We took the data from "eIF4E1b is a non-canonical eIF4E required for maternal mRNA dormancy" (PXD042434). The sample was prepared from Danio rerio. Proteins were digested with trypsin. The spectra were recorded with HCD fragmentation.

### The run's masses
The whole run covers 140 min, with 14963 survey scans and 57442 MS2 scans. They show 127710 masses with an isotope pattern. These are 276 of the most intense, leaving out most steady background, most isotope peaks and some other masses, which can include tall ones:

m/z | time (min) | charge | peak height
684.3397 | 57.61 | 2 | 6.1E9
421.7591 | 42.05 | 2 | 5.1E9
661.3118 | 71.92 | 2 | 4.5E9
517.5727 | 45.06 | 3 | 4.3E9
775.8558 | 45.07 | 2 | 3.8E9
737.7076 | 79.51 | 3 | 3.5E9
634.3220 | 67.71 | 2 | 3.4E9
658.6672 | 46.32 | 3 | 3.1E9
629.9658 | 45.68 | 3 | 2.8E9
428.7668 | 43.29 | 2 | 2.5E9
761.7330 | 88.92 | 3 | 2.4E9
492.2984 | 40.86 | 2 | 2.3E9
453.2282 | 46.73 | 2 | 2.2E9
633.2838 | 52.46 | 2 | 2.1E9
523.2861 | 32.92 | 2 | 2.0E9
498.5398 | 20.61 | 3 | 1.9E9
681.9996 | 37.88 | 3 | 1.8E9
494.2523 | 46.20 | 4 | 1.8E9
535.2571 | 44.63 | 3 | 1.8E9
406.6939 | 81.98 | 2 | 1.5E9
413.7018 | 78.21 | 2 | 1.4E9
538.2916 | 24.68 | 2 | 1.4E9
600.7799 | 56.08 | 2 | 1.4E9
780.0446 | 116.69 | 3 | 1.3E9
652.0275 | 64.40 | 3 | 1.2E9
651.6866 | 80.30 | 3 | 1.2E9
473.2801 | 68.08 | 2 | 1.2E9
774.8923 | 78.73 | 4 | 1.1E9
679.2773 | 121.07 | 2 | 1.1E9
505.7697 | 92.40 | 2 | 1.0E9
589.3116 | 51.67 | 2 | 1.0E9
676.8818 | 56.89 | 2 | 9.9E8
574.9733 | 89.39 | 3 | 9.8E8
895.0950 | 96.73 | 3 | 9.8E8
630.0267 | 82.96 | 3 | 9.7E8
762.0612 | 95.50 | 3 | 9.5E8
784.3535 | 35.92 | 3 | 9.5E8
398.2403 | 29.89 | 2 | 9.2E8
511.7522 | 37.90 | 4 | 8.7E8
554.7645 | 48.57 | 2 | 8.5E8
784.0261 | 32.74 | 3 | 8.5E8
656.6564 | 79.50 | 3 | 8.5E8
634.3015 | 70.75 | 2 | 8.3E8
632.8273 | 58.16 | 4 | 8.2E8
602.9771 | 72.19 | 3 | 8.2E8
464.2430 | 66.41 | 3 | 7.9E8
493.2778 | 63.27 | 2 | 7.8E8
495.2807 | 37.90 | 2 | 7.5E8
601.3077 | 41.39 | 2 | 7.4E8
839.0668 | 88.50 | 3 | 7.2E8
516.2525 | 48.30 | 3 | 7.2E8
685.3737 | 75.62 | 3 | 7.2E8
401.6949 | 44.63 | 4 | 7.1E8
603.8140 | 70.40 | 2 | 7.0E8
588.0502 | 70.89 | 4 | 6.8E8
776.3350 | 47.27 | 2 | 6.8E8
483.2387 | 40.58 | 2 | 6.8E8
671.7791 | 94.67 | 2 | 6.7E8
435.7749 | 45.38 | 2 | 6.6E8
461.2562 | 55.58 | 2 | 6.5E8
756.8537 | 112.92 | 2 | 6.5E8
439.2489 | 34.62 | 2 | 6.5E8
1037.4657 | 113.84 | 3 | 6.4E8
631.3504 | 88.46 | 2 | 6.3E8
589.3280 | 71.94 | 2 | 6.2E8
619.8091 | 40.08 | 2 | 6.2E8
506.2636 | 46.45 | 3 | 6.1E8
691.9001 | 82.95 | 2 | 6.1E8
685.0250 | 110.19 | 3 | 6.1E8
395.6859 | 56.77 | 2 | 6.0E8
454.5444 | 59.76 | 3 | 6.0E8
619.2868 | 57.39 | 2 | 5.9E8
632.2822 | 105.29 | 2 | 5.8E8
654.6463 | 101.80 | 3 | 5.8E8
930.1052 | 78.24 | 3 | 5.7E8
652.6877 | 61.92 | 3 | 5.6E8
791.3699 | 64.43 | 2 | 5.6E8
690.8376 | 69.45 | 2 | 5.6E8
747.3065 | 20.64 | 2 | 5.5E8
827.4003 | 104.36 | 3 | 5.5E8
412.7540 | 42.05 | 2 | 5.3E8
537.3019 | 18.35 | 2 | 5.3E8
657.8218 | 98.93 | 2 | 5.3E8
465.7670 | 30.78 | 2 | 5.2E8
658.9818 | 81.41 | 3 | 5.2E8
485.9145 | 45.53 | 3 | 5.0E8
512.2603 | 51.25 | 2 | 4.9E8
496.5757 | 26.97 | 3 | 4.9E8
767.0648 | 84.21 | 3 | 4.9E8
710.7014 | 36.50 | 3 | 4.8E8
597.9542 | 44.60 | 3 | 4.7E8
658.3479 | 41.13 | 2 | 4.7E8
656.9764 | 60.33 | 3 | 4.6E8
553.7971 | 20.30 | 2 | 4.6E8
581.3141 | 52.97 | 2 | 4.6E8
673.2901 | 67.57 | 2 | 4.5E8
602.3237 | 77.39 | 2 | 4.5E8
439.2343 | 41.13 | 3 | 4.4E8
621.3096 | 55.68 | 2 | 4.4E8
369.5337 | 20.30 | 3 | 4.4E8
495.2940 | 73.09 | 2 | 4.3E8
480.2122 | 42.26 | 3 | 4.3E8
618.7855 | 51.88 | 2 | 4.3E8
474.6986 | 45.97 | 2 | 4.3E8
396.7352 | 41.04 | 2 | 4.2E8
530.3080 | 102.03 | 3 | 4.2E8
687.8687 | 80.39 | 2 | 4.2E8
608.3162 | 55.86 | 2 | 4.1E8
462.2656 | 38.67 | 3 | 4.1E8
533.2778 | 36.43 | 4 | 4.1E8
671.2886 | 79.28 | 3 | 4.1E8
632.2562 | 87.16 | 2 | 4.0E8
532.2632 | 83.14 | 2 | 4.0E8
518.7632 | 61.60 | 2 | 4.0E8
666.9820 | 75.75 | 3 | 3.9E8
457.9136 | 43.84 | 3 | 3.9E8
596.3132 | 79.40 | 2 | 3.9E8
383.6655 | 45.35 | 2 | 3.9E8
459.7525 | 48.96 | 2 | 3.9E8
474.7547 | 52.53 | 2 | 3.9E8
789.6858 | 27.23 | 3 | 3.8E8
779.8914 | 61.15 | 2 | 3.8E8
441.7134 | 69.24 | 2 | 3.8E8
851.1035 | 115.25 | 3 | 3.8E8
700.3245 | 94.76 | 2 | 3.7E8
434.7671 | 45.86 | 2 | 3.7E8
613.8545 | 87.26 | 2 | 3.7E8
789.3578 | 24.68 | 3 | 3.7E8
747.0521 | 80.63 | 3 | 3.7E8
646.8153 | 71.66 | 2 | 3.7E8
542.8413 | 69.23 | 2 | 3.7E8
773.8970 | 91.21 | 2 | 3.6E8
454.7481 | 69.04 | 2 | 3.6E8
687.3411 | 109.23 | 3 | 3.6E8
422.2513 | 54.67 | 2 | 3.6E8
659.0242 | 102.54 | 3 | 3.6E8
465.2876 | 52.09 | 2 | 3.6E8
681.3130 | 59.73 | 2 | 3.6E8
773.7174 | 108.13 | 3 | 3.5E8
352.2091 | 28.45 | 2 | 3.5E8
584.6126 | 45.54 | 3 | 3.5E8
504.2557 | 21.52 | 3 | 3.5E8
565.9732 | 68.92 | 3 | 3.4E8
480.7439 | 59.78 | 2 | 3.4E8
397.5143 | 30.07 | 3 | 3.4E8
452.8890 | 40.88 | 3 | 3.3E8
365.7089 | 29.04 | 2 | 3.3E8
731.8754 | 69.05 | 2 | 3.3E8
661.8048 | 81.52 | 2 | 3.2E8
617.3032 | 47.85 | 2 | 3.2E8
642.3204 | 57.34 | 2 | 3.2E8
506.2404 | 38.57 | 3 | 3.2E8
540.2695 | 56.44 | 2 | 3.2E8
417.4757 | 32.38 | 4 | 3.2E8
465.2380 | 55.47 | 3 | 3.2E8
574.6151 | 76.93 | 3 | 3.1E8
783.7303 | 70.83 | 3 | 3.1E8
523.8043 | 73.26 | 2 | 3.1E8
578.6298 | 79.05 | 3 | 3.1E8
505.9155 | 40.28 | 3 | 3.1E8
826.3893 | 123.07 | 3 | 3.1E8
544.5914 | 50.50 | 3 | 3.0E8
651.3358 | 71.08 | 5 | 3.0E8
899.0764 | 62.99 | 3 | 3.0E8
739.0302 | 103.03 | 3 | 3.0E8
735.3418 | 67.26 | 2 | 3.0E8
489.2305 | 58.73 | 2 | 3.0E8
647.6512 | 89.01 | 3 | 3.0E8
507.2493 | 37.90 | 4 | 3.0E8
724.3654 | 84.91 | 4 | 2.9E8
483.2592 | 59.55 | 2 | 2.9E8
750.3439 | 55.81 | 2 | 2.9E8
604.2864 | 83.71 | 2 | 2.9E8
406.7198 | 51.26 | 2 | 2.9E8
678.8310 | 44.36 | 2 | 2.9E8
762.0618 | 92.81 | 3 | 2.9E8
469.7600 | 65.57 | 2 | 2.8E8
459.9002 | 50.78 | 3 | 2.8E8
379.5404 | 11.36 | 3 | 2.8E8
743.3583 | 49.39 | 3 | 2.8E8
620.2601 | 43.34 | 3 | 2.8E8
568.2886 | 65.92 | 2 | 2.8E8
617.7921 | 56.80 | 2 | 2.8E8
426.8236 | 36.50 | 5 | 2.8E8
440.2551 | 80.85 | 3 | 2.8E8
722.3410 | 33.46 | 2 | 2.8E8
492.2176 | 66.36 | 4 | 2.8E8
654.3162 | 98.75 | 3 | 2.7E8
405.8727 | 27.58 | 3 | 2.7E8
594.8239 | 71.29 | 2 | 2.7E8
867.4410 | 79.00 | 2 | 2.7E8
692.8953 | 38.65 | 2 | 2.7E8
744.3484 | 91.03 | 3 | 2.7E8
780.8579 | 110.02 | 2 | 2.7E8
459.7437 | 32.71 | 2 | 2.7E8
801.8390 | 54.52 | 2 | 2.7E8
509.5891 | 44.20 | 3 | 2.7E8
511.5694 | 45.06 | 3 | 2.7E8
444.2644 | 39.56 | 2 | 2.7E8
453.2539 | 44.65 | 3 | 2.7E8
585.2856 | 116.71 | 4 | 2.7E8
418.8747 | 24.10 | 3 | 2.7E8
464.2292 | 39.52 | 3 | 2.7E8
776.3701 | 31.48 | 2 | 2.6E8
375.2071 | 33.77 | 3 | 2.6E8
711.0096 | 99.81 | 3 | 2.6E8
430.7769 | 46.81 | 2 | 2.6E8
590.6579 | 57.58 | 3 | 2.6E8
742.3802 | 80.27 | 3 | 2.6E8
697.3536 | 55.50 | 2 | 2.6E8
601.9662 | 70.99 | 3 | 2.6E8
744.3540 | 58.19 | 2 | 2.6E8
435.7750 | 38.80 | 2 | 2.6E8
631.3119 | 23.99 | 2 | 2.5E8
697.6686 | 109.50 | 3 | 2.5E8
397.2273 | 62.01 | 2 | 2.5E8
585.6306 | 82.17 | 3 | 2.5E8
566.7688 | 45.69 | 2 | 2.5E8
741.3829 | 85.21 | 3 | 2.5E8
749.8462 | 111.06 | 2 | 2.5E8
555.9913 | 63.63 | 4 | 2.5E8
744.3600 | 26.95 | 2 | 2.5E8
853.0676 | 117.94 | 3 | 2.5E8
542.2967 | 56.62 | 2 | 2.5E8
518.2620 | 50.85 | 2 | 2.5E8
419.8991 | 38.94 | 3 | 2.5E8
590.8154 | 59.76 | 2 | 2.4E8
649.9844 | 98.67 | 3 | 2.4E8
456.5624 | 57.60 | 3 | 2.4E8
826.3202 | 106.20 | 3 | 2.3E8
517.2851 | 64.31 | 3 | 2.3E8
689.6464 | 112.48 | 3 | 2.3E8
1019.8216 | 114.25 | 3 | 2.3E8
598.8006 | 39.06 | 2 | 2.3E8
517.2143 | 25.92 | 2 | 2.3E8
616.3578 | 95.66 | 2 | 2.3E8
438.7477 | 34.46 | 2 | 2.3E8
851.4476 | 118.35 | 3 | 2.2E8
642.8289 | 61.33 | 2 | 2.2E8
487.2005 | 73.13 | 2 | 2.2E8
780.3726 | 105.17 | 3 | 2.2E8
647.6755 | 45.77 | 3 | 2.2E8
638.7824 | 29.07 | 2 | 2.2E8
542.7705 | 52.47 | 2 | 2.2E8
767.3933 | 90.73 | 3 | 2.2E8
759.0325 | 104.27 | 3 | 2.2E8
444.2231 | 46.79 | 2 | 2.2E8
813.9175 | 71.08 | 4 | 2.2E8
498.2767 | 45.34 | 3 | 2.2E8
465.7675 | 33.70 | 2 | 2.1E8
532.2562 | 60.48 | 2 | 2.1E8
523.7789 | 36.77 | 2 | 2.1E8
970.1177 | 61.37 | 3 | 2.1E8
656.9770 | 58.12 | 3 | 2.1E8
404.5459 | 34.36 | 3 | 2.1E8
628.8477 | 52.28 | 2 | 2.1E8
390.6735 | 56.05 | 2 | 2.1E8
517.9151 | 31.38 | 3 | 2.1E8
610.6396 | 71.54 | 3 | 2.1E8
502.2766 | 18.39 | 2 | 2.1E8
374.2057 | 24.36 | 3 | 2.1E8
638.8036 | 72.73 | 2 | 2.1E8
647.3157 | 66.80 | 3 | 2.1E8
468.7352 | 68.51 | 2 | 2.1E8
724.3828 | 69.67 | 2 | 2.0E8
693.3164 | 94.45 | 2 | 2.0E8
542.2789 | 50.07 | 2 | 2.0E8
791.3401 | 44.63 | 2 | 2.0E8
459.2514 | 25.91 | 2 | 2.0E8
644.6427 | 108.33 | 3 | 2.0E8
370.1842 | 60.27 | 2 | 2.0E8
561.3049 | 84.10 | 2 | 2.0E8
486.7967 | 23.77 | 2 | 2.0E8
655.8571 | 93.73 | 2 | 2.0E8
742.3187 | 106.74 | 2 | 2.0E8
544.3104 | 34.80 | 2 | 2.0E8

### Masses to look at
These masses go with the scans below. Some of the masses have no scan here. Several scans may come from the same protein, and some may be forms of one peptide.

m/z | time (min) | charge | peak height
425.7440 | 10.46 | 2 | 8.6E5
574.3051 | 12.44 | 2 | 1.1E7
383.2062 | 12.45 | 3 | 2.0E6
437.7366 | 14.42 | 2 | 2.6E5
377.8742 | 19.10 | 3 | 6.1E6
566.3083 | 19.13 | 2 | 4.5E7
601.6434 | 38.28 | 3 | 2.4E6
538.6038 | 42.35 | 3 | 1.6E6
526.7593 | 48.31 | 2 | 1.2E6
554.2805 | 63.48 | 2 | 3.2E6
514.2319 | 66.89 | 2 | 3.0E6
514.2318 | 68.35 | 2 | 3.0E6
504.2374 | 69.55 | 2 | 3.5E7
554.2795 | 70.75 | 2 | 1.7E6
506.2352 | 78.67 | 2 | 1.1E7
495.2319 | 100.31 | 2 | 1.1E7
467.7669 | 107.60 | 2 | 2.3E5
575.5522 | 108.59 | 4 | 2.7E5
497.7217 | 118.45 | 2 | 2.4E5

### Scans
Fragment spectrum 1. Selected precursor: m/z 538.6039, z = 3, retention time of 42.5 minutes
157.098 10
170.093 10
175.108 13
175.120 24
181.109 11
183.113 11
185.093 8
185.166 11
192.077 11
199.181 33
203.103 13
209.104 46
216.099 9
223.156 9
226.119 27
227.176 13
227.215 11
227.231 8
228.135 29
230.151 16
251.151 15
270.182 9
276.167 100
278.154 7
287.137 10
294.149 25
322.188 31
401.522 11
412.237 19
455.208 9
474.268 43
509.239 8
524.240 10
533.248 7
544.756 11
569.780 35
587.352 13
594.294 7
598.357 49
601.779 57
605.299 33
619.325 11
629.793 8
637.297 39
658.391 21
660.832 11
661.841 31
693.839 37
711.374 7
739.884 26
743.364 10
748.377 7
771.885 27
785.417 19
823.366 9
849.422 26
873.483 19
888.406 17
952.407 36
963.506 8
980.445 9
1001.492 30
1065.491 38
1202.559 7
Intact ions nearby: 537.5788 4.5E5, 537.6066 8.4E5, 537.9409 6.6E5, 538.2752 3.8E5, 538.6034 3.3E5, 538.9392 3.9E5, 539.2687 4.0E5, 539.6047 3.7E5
Plausible peptides:
  AGVLAHLEEERDM(+15.99)K | 99%
From: Myosin-9 isoform X1 (myh9b, A0AC58J082)
Peak labels:
228.135  b3+
230.151  y2-CH4SO+
270.182  internal GVL
294.149  y2+
322.188  internal LAH
509.239  internal HLEE
524.240  y8-H2O++
533.248  y8++
569.780  y9-CH4SO++
601.779  y9++
605.299  y10-CH4SO++
637.297  y10++
660.832  b12++
661.841  y11-CH4SO++
693.839  y11++
739.884  y13-CH4SO++
771.885  y13++
823.366  y6+
888.406  y7-CH4SO+
952.407  y7+
1001.492  y8-CH4SO+
1065.491  y8+
1202.559  y9+

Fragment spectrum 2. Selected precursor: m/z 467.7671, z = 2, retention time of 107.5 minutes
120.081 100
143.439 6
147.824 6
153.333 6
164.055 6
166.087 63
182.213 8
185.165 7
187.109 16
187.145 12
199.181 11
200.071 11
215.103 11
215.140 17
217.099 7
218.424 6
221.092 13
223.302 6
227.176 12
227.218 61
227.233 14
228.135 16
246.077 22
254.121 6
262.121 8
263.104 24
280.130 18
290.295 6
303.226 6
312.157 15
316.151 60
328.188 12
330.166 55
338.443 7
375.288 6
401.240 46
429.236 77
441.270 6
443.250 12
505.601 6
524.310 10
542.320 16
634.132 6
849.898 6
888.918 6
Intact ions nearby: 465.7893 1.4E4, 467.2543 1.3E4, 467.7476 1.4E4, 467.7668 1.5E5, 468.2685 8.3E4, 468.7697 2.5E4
Plausible peptides:
  ITDVIINF | 99%
From: Myosin-9 isoform X1 (myh9b, A0AC58J082)
Peak labels:
120.081  immonium F
166.087  y1+
187.109  internal DV-CO
187.145  a2+
199.181  internal II-CO
215.103  internal DV
215.140  b2+
227.176  internal II
228.135  internal IN
262.121  y2-H2O+
263.104  y2-NH3+
280.130  y2+
312.157  b3-H2O+
316.151  internal TDV
328.188  internal DVI
330.166  b3+
401.240  a4+
429.236  b4+
441.270  internal DVII
524.310  b5-H2O+
542.320  b5+

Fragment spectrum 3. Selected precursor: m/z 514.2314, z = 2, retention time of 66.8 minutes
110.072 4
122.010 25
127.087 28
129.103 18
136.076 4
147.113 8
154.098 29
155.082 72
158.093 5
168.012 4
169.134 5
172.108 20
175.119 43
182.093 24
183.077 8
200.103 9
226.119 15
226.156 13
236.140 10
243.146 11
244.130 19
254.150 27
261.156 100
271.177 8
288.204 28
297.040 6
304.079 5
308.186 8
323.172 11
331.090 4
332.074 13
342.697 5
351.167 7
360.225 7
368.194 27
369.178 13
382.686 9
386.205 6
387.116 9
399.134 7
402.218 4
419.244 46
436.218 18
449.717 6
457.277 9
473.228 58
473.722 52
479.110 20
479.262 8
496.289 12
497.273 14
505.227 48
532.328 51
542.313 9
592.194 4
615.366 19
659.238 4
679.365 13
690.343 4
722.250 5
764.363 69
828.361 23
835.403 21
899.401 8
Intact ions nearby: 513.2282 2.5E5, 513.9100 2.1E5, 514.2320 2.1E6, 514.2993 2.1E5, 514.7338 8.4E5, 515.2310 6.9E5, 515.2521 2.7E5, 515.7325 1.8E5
Plausible peptides:
  QAC[+45.9877]M[+15.9949]LMIR | 90%
From: Myosin-9 isoform X1 (myh9b, A0AC58J082)
Peak labels:
158.093  y1-NH3+
172.108  a2+
175.119  y1+
182.093  b2-H2O+
183.077  b2-NH3+
200.103  b2+
271.177  y2-NH3+
288.204  y2+
331.090  b3-H2O+
332.074  b3-NH3+
402.218  y3-NH3+
419.244  y3+
479.110  b4-NH3+
505.227  p-H2O++
532.328  y4+
592.194  b5-NH3+
615.366  y5-CH4SO+
679.365  y5+
722.250  b6-H2O+
764.363  y6-CH4SO+
828.361  y6+
835.403  y7-CH4SO+
899.401  y7+

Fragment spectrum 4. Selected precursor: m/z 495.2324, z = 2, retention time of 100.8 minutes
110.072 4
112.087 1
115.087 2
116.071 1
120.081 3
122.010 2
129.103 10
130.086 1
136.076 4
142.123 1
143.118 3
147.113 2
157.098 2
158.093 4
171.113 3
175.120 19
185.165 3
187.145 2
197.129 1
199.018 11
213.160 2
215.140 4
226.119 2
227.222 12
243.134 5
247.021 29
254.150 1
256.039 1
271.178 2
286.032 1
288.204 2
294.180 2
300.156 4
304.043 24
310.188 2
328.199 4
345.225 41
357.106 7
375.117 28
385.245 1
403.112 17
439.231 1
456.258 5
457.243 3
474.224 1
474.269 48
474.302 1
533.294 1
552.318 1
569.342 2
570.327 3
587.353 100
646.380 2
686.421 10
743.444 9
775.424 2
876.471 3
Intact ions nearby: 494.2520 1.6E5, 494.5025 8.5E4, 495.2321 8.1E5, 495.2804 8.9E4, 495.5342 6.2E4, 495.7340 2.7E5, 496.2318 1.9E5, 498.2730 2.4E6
Plausible peptides:
  C[+45.9877]N[-17.0265]GVLEGIR | 40%
From: Myosin-9 isoform X1 (myh9b, A0AC58J082), if the peptide is right
Peak labels:
112.087  immonium R-NH3
122.010  a1+
129.103  internal GV-CO
143.118  internal GI-CO
157.098  internal GV
158.093  y1-NH3+
171.113  internal GI
175.120  y1+
185.165  internal VL-CO
213.160  internal VL
215.140  internal LE-CO
243.134  internal LE
247.021  b2+
271.178  y2-NH3+
286.032  b3-H2O+
288.204  y2+
294.180  y5++
300.156  internal LEG
304.043  b3+
328.199  y3-NH3+
345.225  y3+
375.117  a4+
403.112  b4+
456.258  y4-H2O+
457.243  y4-NH3+
474.269  y4+
569.342  y5-H2O+
570.327  y5-NH3+
587.353  y5+
686.421  y6+
743.444  y7+

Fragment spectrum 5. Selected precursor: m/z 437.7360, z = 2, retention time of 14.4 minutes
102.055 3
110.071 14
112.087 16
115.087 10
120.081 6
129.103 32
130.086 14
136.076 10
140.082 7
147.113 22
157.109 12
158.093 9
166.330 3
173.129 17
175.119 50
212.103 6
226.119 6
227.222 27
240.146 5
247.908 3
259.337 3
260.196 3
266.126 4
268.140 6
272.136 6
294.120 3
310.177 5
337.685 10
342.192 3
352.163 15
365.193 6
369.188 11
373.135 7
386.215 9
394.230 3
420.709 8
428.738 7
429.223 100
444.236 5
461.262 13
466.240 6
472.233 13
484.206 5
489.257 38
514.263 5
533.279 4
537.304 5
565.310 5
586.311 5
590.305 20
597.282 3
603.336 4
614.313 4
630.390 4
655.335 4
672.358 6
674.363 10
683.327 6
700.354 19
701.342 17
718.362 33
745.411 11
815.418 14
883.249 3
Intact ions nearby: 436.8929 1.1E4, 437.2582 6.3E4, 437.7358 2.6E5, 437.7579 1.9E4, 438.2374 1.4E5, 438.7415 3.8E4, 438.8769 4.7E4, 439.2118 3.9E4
Plausible peptides:
  RQGFPNR | 99%
From: Myosin-9 isoform X1 (myh9b, A0AC58J082)
Peak labels:
112.087  immonium R-NH3
120.081  immonium F
157.109  y1-H2O+
158.093  y1-NH3+
175.119  y1+
212.103  internal PN
268.140  b2-NH3+
272.136  y2-NH3+
342.192  b3+
369.188  y3-NH3+
386.215  y3+
429.223  p-NH3++
461.262  a4+
472.233  b4-NH3+
489.257  b4+
533.279  y4+
586.311  b5+
590.305  y5+
672.358  a6+
683.327  b6-NH3+
700.354  b6+
701.342  y6-NH3+
718.362  y6+

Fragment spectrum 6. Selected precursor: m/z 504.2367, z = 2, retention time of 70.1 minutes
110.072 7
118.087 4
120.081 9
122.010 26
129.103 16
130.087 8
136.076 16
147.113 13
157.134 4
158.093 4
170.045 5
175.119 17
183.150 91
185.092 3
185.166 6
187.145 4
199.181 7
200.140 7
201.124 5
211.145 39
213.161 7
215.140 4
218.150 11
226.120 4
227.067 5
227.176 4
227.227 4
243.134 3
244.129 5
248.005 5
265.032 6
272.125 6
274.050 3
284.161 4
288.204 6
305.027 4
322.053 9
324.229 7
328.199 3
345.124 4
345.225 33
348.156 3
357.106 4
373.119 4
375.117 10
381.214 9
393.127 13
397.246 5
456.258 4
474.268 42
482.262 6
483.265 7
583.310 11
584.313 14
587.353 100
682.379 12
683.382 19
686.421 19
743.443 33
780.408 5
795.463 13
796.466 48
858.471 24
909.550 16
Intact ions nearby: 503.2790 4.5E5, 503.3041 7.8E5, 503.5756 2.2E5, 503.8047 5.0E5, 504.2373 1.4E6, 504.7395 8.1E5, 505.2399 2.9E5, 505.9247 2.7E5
Plausible peptides:
  C[+45.9877]N[+0.9840]GVLEGIR | 90%
From: Myosin-9 isoform X1 (myh9b, A0AC58J082)
Peak labels:
122.010  a1+
158.093  y1-NH3+
175.119  y1+
248.005  b2-NH3+
265.032  b2+
272.125  internal N[+0.9840]GV
288.204  y2+
305.027  b3-NH3+
322.053  b3+
328.199  y3-NH3+
345.225  y3+
456.258  y4-H2O+
474.268  y4+
587.353  y5+
686.421  y6+
743.443  y7+
858.471  y8+

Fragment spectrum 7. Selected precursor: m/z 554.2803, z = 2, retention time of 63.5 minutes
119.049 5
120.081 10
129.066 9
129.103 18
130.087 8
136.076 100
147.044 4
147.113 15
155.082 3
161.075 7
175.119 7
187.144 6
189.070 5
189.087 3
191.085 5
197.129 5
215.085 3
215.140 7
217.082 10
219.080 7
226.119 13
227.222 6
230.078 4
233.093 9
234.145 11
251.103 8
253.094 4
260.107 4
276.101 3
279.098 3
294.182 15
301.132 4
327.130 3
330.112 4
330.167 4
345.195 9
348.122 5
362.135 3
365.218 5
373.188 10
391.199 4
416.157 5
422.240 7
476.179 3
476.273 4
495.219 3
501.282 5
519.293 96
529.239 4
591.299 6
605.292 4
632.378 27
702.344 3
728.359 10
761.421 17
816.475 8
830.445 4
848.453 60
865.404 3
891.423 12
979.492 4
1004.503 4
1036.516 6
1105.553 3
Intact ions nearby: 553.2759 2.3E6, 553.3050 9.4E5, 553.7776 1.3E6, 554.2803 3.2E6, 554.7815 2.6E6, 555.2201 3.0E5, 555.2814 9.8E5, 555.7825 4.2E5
Plausible peptides:
  AGMSELPGAFK | 99%
From: Myosin-9 isoform X1 (myh9b, A0AC58J082)
Peak labels:
120.081  immonium F
129.066  b2+
129.103  y1-H2O+
130.087  y1-NH3+
147.113  y1+
155.082  internal PG
161.075  internal GM-CO
189.070  internal GM
189.087  internal SE-CO
191.085  internal MS-CO
217.082  internal SE
219.080  internal MS
226.119  internal PGA
260.107  b3+
276.101  internal GMS
294.182  y2+
330.112  internal MSE-H2O
330.167  internal SEL
348.122  internal MSE
365.218  y3+
373.188  internal PGAF
422.240  y4+
476.179  b5+
519.293  y5+
632.378  y6+
761.421  y7+
830.445  y8-H2O+
848.453  y8+
979.492  y9+
1036.516  y10+

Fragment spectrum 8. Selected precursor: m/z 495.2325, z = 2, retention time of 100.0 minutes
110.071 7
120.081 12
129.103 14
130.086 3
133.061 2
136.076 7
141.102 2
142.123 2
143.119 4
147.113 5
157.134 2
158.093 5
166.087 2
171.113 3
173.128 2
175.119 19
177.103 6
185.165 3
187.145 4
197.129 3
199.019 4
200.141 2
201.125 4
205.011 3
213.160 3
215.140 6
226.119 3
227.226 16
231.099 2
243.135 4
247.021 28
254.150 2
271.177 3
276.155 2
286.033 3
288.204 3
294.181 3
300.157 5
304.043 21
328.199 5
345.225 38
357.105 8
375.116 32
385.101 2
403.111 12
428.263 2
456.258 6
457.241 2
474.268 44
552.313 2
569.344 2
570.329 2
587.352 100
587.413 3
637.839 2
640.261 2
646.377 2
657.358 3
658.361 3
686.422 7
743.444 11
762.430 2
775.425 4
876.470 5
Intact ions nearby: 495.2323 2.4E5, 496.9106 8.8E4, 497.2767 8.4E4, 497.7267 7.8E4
Plausible peptides:
  C[+45.9877]N[-17.0265]GVLEGIR | 40%
From: Myosin-9 isoform X1 (myh9b, A0AC58J082), if the peptide is right
Peak labels:
143.119  internal GI-CO
158.093  y1-NH3+
171.113  internal GI
175.119  y1+
185.165  internal VL-CO
213.160  internal VL
215.140  internal LE-CO
243.135  internal LE
247.021  b2+
271.177  y2-NH3+
286.033  b3-H2O+
288.204  y2+
294.181  y5++
300.157  internal LEG
304.043  b3+
328.199  y3-NH3+
345.225  y3+
375.116  a4+
385.101  b4-H2O+
403.111  b4+
456.258  y4-H2O+
457.241  y4-NH3+
474.268  y4+
569.344  y5-H2O+
570.329  y5-NH3+
587.352  y5+
686.422  y6+
743.444  y7+

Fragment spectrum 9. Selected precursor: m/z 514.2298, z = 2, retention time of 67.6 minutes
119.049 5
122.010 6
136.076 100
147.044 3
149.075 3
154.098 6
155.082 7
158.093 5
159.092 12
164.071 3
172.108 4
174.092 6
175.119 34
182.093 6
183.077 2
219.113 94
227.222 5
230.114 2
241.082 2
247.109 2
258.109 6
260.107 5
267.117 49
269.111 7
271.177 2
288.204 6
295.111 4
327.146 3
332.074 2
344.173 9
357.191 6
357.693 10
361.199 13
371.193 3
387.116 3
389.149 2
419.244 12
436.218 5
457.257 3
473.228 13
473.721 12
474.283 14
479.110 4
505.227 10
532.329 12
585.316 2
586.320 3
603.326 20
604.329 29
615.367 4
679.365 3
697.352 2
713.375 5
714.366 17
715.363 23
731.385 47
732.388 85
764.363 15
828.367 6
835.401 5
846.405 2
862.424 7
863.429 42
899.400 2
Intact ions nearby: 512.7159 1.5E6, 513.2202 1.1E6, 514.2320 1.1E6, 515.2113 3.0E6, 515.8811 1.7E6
Same precursor as scan 3. The peaks in common include that scan's y1+, y2+, y3+, y4+, y5+, y6+ and y7+.
Plausible peptides:
  QAC[+45.9877]M[+15.9949]LMIR | 90%
From: Myosin-9 isoform X1 (myh9b, A0AC58J082)
Peak labels:
158.093  y1-NH3+
172.108  a2+
175.119  y1+
182.093  b2-H2O+
183.077  b2-NH3+
271.177  y2-NH3+
288.204  y2+
332.074  b3-NH3+
419.244  y3+
479.110  b4-NH3+
505.227  p-H2O++
532.329  y4+
615.367  y5-CH4SO+
679.365  y5+
764.363  y6-CH4SO+
828.367  y6+
835.401  y7-CH4SO+
899.400  y7+
Likely interfering peptide: YMQELWR (2+), giving b2+ 295.111, y2+ 361.199, y3+ 474.283, y4+ 603.326, y5+ 731.385, y6+ 862.424

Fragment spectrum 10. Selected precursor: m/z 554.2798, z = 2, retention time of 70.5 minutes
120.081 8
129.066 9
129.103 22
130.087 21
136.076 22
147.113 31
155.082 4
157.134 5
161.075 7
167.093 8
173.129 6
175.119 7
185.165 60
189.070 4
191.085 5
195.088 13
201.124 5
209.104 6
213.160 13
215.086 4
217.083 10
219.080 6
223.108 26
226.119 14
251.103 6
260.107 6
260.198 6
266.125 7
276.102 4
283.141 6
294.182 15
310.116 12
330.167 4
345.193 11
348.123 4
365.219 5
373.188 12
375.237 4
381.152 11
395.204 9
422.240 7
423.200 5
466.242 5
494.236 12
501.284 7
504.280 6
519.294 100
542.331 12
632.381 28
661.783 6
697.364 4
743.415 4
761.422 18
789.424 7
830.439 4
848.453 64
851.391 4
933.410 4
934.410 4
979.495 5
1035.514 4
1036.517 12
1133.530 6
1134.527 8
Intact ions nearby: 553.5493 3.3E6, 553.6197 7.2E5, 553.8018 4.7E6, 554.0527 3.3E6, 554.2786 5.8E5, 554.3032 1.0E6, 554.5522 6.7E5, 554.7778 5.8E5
Same precursor as scan 7, but 7 min later. Recurring here: scan 7's y3+, y4+, y5+, y6+, y7+, y8+, y9+ and y10+.
Plausible peptides:
  AGMSELPGAFK | 99%
From: Myosin-9 isoform X1 (myh9b, A0AC58J082)
Peak labels:
120.081  immonium F
129.066  b2+
129.103  y1-H2O+
130.087  y1-NH3+
147.113  y1+
155.082  internal PG
161.075  internal GM-CO
189.070  internal GM
191.085  internal MS-CO
217.083  internal SE
219.080  internal MS
226.119  internal PGA
260.107  b3+
276.102  internal GMS
294.182  y2+
330.167  internal SEL
348.123  internal MSE
365.219  y3+
373.188  internal PGAF
422.240  y4+
519.294  y5+
632.381  y6+
743.415  y7-H2O+
761.422  y7+
830.439  y8-H2O+
848.453  y8+
979.495  y9+
1036.517  y10+

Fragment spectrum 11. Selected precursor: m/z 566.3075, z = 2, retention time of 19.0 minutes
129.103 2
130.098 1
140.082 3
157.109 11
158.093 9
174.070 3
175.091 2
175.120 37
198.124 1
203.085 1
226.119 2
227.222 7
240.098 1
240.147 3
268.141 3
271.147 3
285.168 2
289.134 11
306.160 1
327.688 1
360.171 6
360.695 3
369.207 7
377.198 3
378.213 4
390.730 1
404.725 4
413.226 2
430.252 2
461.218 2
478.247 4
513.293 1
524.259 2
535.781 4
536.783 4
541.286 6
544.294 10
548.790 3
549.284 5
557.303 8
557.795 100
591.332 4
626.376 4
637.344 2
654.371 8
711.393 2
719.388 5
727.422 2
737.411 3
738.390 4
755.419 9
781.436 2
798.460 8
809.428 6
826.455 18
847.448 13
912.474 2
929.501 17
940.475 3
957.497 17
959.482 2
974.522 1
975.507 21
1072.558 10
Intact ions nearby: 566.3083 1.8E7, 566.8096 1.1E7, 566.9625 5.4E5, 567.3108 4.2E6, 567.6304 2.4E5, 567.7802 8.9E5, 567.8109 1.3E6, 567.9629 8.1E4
Plausible peptides:
  RQQQLTAMR | 99%
From: Myosin-9 isoform X1 (myh9b, A0AC58J082)
Peak labels:
157.109  y1-H2O+
158.093  y1-NH3+
175.091  internal AM-CO
175.120  y1+
203.085  internal AM
268.141  b2-NH3+
271.147  b4++
285.168  b2+
289.134  y2-NH3+
306.160  y2+
327.688  b5++
360.171  y3-NH3+
369.207  b6-H2O++
377.198  y3+
378.213  b6++
404.725  b7-H2O++
413.226  b3+
461.218  y4-NH3+
478.247  y4+
513.293  a4+
524.259  b4-NH3+
541.286  b4+
557.303  p-H2O++
557.795  p-NH3++
591.332  y5+
626.376  a5+
637.344  b5-NH3+
654.371  b5+
719.388  y6+
727.422  a6+
737.411  b6-H2O+
738.390  b6-NH3+
755.419  b6+
798.460  a7+
809.428  b7-NH3+
826.455  b7+
847.448  y7+
929.501  a8+
940.475  b8-NH3+
957.497  b8+
975.507  y8+

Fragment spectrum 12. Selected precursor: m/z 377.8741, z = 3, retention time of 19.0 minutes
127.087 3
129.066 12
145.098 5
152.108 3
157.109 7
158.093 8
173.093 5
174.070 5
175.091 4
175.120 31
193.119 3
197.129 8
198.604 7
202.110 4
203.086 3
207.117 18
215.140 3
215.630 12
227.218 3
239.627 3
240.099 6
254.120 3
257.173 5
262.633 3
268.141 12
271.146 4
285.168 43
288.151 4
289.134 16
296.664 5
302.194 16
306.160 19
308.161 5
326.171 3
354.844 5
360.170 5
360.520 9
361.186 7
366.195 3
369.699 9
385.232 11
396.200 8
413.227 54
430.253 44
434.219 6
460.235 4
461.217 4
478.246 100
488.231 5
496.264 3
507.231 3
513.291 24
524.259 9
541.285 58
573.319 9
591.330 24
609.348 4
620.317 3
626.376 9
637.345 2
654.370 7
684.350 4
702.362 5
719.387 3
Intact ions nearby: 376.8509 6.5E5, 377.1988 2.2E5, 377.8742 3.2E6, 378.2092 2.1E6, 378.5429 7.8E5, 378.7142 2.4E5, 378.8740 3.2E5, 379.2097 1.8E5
Same neutral mass as scan 11, in a different charge state and at about the same time. Recurring here: that scan's b4+, b4++, b5+, y1+, y2+, y4+, y5+ and y6+.
Plausible peptides:
  RQQQLTAMR | 99%
From: Myosin-9 isoform X1 (myh9b, A0AC58J082)
Peak labels:
145.098  internal TA-CO
157.109  y1-H2O+
158.093  y1-NH3+
173.093  internal TA
175.091  internal AM-CO
175.120  y1+
197.129  internal LT-H2O
198.604  b3-NH3++
203.086  internal AM
207.117  b3++
215.140  internal LT
239.627  y4++
257.173  a2+
262.633  b4-NH3++
268.141  b2-NH3+
271.146  b4++
285.168  b2+
288.151  y2-H2O+
289.134  y2-NH3+
306.160  y2+
360.170  y3-NH3+
369.699  b6-NH3++
385.232  a3+
396.200  b3-NH3+
413.227  b3+
460.235  y4-H2O+
461.217  y4-NH3+
478.246  y4+
513.291  a4+
524.259  b4-NH3+
541.285  b4+
573.319  y5-H2O+
591.330  y5+
626.376  a5+
637.345  b5-NH3+
654.370  b5+
702.362  y6-NH3+
719.387  y6+

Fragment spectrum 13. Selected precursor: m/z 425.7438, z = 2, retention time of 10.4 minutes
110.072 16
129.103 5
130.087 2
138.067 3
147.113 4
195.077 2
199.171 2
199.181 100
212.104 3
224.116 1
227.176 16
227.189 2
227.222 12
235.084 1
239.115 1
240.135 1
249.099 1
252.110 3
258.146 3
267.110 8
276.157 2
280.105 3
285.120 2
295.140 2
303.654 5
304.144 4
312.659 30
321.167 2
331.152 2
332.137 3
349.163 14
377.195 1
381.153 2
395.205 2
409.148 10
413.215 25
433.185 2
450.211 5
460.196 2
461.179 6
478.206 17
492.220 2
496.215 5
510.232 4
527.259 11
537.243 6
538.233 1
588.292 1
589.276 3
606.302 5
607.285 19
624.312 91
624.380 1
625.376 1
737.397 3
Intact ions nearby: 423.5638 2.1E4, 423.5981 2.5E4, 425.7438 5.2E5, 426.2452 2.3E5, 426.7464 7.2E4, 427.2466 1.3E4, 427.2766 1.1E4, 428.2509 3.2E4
Plausible peptides:
  IIPNHEK | 99%
From: Myosin-9 isoform X1 (myh9b, A0AC58J082)
Peak labels:
110.072  immonium H
129.103  y1-H2O+
130.087  y1-NH3+
147.113  y1+
199.181  a2+
212.104  internal PN
224.116  internal NH-CO
227.176  b2+
239.115  internal HE-CO
249.099  internal HE-H2O
252.110  internal NH
258.146  y2-H2O+
267.110  internal HE
276.157  y2+
303.654  y5-H2O++
304.144  y5-NH3++
312.659  y5++
349.163  internal PNH
381.153  internal NHE
395.205  y3-H2O+
413.215  y3+
478.206  internal PNHE
510.232  y4-NH3+
527.259  y4+
606.302  y5-H2O+
607.285  y5-NH3+
624.312  y5+
737.397  y6+

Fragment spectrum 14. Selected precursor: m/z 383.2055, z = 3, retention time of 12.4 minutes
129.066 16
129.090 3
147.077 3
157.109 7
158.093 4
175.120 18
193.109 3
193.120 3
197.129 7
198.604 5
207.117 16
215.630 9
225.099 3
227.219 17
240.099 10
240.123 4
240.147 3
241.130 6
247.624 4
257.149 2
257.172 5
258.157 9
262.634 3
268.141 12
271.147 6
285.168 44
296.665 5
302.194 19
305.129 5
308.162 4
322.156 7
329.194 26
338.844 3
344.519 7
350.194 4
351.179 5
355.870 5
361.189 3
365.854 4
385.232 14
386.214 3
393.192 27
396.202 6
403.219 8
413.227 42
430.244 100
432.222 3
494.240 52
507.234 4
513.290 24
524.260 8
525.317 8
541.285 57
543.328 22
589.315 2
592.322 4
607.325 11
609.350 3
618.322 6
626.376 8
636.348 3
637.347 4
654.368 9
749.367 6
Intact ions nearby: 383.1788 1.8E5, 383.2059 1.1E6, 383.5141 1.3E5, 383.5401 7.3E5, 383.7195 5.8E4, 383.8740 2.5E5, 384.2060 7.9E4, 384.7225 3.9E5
Compared with scan 12, the neutral mass is about 15.99 Da heavier. Recurring here: scan 12's b2+, b3+, b3++, b4+, b4++, b5+ and y1+. Shifted by that mass, divided by the ion's charge: that scan's y2+ to 322.156, y4+ to 494.240, y4++ to 247.624, y5+ to 607.325.
Plausible peptides:
  RQQQLTAM(+15.99)R | 99%
From: Myosin-9 isoform X1 (myh9b, A0AC58J082)
Peak labels:
157.109  y1-H2O+
158.093  y1-NH3+
175.120  y1+
198.604  b3-NH3++
207.117  b3++
247.624  y4++
257.172  a2+
258.157  y2-CH4SO+
262.634  b4-NH3++
268.141  b2-NH3+
271.147  b4++
285.168  b2+
305.129  y2-NH3+
322.156  y2+
329.194  y3-CH4SO+
385.232  a3+
393.192  y3+
396.202  b3-NH3+
413.227  b3+
430.244  y4-CH4SO+
432.222  y7++
494.240  y4+
513.290  a4+
524.260  b4-NH3+
541.285  b4+
543.328  y5-CH4SO+
589.315  y5-H2O+
607.325  y5+
626.376  a5+
637.347  b5-NH3+
654.368  b5+

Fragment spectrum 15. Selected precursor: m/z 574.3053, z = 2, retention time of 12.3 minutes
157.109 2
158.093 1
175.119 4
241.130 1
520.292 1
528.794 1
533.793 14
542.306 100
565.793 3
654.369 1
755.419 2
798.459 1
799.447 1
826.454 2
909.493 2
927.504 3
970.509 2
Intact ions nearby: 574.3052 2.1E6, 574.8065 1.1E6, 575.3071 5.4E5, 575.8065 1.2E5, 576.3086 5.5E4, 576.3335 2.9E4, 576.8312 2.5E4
Compared with scan 11, the neutral mass is about 16.00 Da heavier. Shared peaks include that scan's b5+, b6+, b7+ and y1+.
Plausible peptides:
  RQQQLTAM(+15.99)R | 90%
From: Myosin-9 isoform X1 (myh9b, A0AC58J082)
Peak labels:
157.109  y1-H2O+
158.093  y1-NH3+
175.119  y1+
542.306  p-CH4SO++
565.793  p-NH3++
654.369  b5+
755.419  b6+
798.459  a7+
799.447  y7-CH4SO+
826.454  b7+
909.493  b8-CH4SO+
927.504  y8-CH4SO+

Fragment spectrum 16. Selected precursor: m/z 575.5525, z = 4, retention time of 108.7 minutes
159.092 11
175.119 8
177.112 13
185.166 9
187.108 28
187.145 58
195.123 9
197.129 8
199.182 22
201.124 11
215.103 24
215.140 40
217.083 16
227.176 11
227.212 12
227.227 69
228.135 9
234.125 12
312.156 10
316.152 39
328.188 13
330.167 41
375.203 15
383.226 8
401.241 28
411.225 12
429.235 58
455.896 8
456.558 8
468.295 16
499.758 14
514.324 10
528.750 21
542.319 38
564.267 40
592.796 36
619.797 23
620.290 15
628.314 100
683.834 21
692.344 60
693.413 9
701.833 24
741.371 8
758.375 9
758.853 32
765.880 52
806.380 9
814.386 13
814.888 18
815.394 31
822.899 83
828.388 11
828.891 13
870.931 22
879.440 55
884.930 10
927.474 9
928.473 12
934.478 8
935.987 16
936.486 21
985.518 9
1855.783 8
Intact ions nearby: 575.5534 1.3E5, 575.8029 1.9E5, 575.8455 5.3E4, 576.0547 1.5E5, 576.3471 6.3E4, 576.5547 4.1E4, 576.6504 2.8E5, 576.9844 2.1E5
Against scan 2, the neutral mass is about 1364.66 Da heavier. The peaks in common include scan 2's b2+, b3+, b4+ and b5+.
Plausible peptides:
  ITDVIINFQAWC[+45.9877]RGYVARK | 90%
From: Myosin-9 isoform X1 (myh9b, A0AC58J082)
Peak labels:
159.092  immonium W
187.108  internal DV-CO
187.145  a2+
197.129  b2-H2O+
199.182  internal II-CO
215.103  internal DV
215.140  b2+
217.083  internal TD
227.176  internal II
228.135  internal IN
312.156  b3-H2O+
316.152  internal TDV
328.188  internal DVI
330.167  b3+
375.203  internal INF
401.241  a4+
411.225  b4-H2O+
429.235  b4+
499.758  y8++
514.324  a5+
542.319  b5+
592.796  y9++
619.797  y10-NH3++
628.314  y10++
683.834  y11-NH3++
692.344  y11++
693.413  y6+
765.880  y12++
814.386  y13-NH3++
814.888  y13-NH3++ 13C
815.394  y13-NH3++ 13C2
822.899  y13++
870.931  y14-NH3++
879.440  y14++
927.474  y15-NH3++
935.987  y15++
936.486  y15++ 13C
985.518  y16++

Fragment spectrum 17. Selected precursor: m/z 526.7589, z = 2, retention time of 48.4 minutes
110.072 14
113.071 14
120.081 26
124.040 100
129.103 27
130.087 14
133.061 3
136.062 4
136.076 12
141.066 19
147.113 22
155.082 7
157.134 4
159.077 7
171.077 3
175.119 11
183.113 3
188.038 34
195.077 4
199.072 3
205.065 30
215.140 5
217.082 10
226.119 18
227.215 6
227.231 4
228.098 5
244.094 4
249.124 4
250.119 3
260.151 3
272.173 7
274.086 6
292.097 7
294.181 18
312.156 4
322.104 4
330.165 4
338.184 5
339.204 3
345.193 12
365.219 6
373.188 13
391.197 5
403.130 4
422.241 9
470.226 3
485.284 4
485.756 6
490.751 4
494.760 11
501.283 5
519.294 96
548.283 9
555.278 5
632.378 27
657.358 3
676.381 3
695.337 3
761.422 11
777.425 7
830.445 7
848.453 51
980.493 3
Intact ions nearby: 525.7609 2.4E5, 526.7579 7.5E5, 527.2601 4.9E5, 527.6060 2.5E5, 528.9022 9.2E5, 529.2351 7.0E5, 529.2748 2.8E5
Compared with scan 10, the neutral mass is about 55.04 Da lighter. Recurring here: scan 10's y1+, y2+, y3+, y4+, y5+, y6+, y7+ and y8+. Moved by the same mass: scan 10's b3+ to 205.065 (b2+ here).
Plausible peptides:
  GM(+15.99)SELPGAFK | 99%
From: Myosin-9 isoform X1 (myh9b, A0AC58J082)
Peak labels:
120.081  immonium F
129.103  y1-H2O+
130.087  y1-NH3+
141.066  b2-CH4SO+
147.113  y1+
155.082  internal PG
199.072  internal SE-H2O
205.065  b2+
217.082  internal SE
226.119  internal PGA
228.098  b3-CH4SO+
260.151  y5++
274.086  b3-H2O+
292.097  b3+
294.181  y2+
312.156  internal SEL-H2O
330.165  internal SEL
339.204  internal LPGA
365.219  y3+
373.188  internal PGAF
403.130  b4-H2O+
422.241  y4+
470.226  b5-CH4SO+
494.760  p-CH4SO++
519.294  y5+
632.378  y6+
695.337  b8-CH4SO+
761.422  y7+
830.445  y8-H2O+
848.453  y8+

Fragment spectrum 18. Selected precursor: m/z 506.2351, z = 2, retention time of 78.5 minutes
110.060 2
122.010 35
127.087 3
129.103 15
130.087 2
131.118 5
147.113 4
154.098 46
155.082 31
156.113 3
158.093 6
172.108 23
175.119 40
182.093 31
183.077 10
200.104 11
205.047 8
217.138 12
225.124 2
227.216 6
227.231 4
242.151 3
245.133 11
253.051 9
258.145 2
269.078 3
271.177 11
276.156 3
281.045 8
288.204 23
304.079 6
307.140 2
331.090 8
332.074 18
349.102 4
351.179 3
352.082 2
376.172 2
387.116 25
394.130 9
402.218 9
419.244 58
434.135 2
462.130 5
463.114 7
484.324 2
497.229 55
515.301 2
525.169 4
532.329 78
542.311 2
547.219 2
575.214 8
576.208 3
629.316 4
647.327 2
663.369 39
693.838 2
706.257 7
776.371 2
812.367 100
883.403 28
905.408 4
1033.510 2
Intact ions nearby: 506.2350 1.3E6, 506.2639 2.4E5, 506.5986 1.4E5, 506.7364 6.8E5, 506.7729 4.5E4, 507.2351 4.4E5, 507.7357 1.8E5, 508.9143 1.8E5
Relative to scan 9, this peptide measures about 15.99 Da lighter. Recurring here: scan 9's y1+, y2+, y3+ and y4+. Shifted by that mass: scan 9's y5+ to 663.369, y6+ to 812.367, y7+ to 883.403.
Plausible peptides:
  QAC[+45.9877]MLMIR | 90%
From: Myosin-9 isoform X1 (myh9b, A0AC58J082)
Peak labels:
158.093  y1-NH3+
172.108  a2+
175.119  y1+
182.093  b2-H2O+
183.077  b2-NH3+
200.104  b2+
217.138  internal ML-CO
245.133  internal ML
253.051  internal C[+45.9877]M-CO
271.177  y2-NH3+
281.045  internal C[+45.9877]M
288.204  y2+
331.090  b3-H2O+
332.074  b3-NH3+
349.102  b3+
352.082  internal AC[+45.9877]M
376.172  internal MLM
394.130  internal C[+45.9877]ML
402.218  y3-NH3+
419.244  y3+
462.130  b4-H2O+
463.114  b4-NH3+
497.229  p-H2O++
515.301  y4-NH3+
525.169  internal C[+45.9877]MLM
532.329  y4+
575.214  b5-H2O+
663.369  y5+
706.257  b6-H2O+
812.367  y6+
883.403  y7+

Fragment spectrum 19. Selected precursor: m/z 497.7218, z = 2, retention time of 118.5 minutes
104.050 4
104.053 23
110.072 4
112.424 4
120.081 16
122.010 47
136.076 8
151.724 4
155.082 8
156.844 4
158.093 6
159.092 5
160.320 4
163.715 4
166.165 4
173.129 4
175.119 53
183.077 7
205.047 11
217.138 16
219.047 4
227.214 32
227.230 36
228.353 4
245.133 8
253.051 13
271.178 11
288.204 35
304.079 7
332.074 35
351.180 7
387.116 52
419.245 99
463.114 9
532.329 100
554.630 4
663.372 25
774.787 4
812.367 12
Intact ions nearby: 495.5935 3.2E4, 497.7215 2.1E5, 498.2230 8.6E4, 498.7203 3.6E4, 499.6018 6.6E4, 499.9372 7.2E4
Relative to scan 18, the neutral mass is about 17.03 Da lighter. Recurring here: scan 18's y1+, y2+, y3+, y4+, y5+ and y6+. Moved by the same mass: scan 18's b2+ to 183.077, b3+ to 332.074.
Plausible peptides:
  [-17.0265]-QAC[+45.9877]MLMIR | 90%
From: Myosin-9 isoform X1 (myh9b, A0AC58J082)
Peak labels:
104.053  immonium M
155.082  a2+
158.093  y1-NH3+
175.119  y1+
183.077  b2+
217.138  internal ML-CO
245.133  internal ML
271.178  y2-NH3+
288.204  y2+
304.079  a3+
332.074  b3+
419.245  y3+
463.114  b4+
532.329  y4+
663.372  y5+
812.367  y6+

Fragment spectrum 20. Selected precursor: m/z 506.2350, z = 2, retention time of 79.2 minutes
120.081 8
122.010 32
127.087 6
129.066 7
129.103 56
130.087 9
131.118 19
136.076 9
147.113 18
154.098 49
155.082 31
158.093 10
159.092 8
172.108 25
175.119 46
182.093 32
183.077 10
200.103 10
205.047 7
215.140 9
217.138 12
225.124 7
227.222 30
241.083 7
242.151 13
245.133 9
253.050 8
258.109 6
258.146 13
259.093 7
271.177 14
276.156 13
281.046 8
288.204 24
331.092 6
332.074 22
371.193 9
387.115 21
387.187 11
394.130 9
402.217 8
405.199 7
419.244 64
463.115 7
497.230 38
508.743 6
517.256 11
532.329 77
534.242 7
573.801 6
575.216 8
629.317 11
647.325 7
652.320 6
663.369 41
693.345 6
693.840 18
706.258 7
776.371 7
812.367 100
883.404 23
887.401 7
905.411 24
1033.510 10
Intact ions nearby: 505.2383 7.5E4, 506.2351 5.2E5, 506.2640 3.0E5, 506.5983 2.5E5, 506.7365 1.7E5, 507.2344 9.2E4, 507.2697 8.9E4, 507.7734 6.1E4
The same precursor as scan 18. Shared peaks include that scan's b2+, y1+, y2+, y3+, y4+, y5+, y6+ and y7+.
Plausible peptides:
  QAC[+45.9877]MLMIR | 90%
From: Myosin-9 isoform X1 (myh9b, A0AC58J082)
Peak labels:
158.093  y1-NH3+
172.108  a2+
175.119  y1+
182.093  b2-H2O+
183.077  b2-NH3+
200.103  b2+
217.138  internal ML-CO
245.133  internal ML
253.050  internal C[+45.9877]M-CO
271.177  y2-NH3+
281.046  internal C[+45.9877]M
288.204  y2+
331.092  b3-H2O+
332.074  b3-NH3+
394.130  internal C[+45.9877]ML
402.217  y3-NH3+
419.244  y3+
463.115  b4-NH3+
497.230  p-H2O++
532.329  y4+
575.216  b5-H2O+
663.369  y5+
706.258  b6-H2O+
812.367  y6+
883.404  y7+

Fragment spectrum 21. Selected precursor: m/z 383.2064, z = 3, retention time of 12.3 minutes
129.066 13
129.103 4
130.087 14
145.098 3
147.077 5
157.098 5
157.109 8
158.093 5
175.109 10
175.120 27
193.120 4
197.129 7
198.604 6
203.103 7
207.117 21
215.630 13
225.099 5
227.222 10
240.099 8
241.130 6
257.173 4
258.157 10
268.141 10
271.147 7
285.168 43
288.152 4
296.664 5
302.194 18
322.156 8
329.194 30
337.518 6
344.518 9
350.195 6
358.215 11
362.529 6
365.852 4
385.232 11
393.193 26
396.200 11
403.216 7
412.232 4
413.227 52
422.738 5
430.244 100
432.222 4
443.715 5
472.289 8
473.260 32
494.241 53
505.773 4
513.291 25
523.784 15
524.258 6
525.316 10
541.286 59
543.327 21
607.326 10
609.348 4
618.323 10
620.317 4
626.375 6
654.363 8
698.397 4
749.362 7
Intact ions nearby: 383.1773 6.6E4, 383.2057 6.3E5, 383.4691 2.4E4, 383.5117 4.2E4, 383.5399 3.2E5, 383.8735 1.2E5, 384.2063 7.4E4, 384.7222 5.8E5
The same precursor as scan 14 and at about the same time. Shared peaks include scan 14's b4+, b4++, y1+, y2+, y3+, y4+, y5+ and y7++.
Plausible peptides:
  RQQQLTAM(+15.99)R | 99%
From: Myosin-9 isoform X1 (myh9b, A0AC58J082)
Peak labels:
157.109  y1-H2O+
158.093  y1-NH3+
175.120  y1+
198.604  b3-NH3++
207.117  b3++
257.173  a2+
258.157  y2-CH4SO+
268.141  b2-NH3+
271.147  b4++
285.168  b2+
322.156  y2+
329.194  y3-CH4SO+
385.232  a3+
393.193  y3+
396.200  b3-NH3+
413.227  b3+
430.244  y4-CH4SO+
432.222  y7++
494.241  y4+
513.291  a4+
524.258  b4-NH3+
541.286  b4+
543.327  y5-CH4SO+
607.326  y5+

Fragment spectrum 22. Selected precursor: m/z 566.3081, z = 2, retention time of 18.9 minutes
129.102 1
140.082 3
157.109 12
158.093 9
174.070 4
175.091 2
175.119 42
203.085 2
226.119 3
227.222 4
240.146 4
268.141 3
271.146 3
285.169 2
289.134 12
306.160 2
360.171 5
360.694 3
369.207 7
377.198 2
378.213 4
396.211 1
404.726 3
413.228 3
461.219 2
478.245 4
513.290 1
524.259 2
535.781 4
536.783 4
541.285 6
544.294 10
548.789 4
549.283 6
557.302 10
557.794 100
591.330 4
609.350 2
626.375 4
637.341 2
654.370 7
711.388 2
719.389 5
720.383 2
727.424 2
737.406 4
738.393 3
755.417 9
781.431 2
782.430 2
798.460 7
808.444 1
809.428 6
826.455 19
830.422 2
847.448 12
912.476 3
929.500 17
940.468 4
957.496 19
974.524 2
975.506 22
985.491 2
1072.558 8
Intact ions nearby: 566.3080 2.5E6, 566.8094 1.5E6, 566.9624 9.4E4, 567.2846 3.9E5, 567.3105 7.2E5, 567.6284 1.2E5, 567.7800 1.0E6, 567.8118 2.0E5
The same neutral mass as scan 12, at another charge and at about the same time. Recurring here: that scan's b4+, b4++, b5+, y1+, y2+, y4+, y5+ and y6+.
Plausible peptides:
  RQQQLTAMR | 99%
From: Myosin-9 isoform X1 (myh9b, A0AC58J082)
Peak labels:
157.109  y1-H2O+
158.093  y1-NH3+
175.091  internal AM-CO
175.119  y1+
203.085  internal AM
268.141  b2-NH3+
271.146  b4++
285.169  b2+
289.134  y2-NH3+
306.160  y2+
360.171  y3-NH3+
369.207  b6-H2O++
377.198  y3+
378.213  b6++
404.726  b7-H2O++
413.228  b3+
461.219  y4-NH3+
478.245  y4+
513.290  a4+
524.259  b4-NH3+
541.285  b4+
557.302  p-H2O++
557.794  p-NH3++
591.330  y5+
626.375  a5+
637.341  b5-NH3+
654.370  b5+
719.389  y6+
727.424  a6+
737.406  b6-H2O+
738.393  b6-NH3+
755.417  b6+
798.460  a7+
808.444  b7-H2O+
809.428  b7-NH3+
826.455  b7+
830.422  y7-NH3+
847.448  y7+
929.500  a8+
940.468  b8-NH3+
957.496  b8+
975.506  y8+

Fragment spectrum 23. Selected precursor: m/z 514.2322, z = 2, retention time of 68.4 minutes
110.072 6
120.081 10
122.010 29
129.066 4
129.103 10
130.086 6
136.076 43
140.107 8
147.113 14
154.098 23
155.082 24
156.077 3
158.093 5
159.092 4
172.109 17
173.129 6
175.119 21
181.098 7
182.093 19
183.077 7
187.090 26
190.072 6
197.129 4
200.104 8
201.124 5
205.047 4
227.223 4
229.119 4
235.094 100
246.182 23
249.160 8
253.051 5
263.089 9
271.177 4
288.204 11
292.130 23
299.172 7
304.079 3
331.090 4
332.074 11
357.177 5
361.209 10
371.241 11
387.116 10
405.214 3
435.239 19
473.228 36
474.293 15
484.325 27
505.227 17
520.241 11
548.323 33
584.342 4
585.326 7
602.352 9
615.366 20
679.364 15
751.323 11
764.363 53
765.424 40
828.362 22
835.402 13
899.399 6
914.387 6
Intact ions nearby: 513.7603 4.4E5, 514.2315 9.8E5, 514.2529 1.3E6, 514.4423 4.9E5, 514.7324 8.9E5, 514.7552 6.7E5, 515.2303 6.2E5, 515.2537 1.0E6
Same precursor as scan 3, but 2 min later. A modification may sit on another residue here, which would move the fragments between the two sites. Recurring here: that scan's b2+, y1+, y2+, y5+, y6+ and y7+.
Plausible peptides:
  QAC[+45.9877]MLM[+15.9949]IR | 90%
From: Myosin-9 isoform X1 (myh9b, A0AC58J082)
Peak labels:
158.093  y1-NH3+
172.109  a2+
175.119  y1+
182.093  b2-H2O+
183.077  b2-NH3+
200.104  b2+
271.177  y2-NH3+
288.204  y2+
331.090  b3-H2O+
332.074  b3-NH3+
371.241  y3-CH4SO+
435.239  y3+
484.325  y4-CH4SO+
505.227  p-H2O++
548.323  y4+
615.366  y5-CH4SO+
679.364  y5+
764.363  y6-CH4SO+
828.362  y6+
835.402  y7-CH4SO+
899.399  y7+

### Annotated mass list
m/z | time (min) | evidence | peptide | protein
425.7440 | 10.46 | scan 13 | IIPNHEK | myh9b
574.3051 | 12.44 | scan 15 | RQQQLTAM(+15.99)R | myh9b
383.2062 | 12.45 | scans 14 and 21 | RQQQLTAM(+15.99)R | myh9b
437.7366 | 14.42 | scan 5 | RQGFPNR | myh9b
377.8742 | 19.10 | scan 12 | RQQQLTAMR | myh9b
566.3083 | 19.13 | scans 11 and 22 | RQQQLTAMR | myh9b
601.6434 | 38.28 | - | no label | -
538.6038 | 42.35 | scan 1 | AGVLAHLEEERDM(+15.99)K | myh9b
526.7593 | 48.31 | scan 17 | GM(+15.99)SELPGAFK | myh9b
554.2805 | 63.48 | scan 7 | AGMSELPGAFK | myh9b
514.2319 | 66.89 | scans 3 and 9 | QAC[+45.9877]M[+15.9949]LMIR | myh9b
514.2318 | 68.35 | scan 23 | QAC[+45.9877]MLM[+15.9949]IR | myh9b
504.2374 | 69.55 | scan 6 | C[+45.9877]N[+0.9840]GVLEGIR | myh9b
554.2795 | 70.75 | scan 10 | AGMSELPGAFK | myh9b
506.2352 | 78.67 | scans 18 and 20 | QAC[+45.9877]MLMIR | myh9b
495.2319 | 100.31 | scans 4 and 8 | C[+45.9877]N[-17.0265]GVLEGIR (only a guess) | myh9b, if the peptide is right
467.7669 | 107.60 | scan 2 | ITDVIINF | myh9b
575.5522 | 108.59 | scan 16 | ITDVIINFQAWC[+45.9877]RGYVARK | myh9b
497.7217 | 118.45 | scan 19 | [-17.0265]-QAC[+45.9877]MLMIR | myh9b

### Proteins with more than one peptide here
- Scans 1, 2, 3, 5, 6, 7, 9, 10, 11, 12, 13, 14, 15, 16, 17, 18, 19, 20, 21, 22 and 23: 10 peptides of Myosin-9 isoform X1 (myh9b, A0AC58J082). These scans cover residues 630-640, 675-681, 697-705, 708-714, 741-748, 768-800 and 805-813 of its 1960 residues. Scans 4 and 8 may belong here too.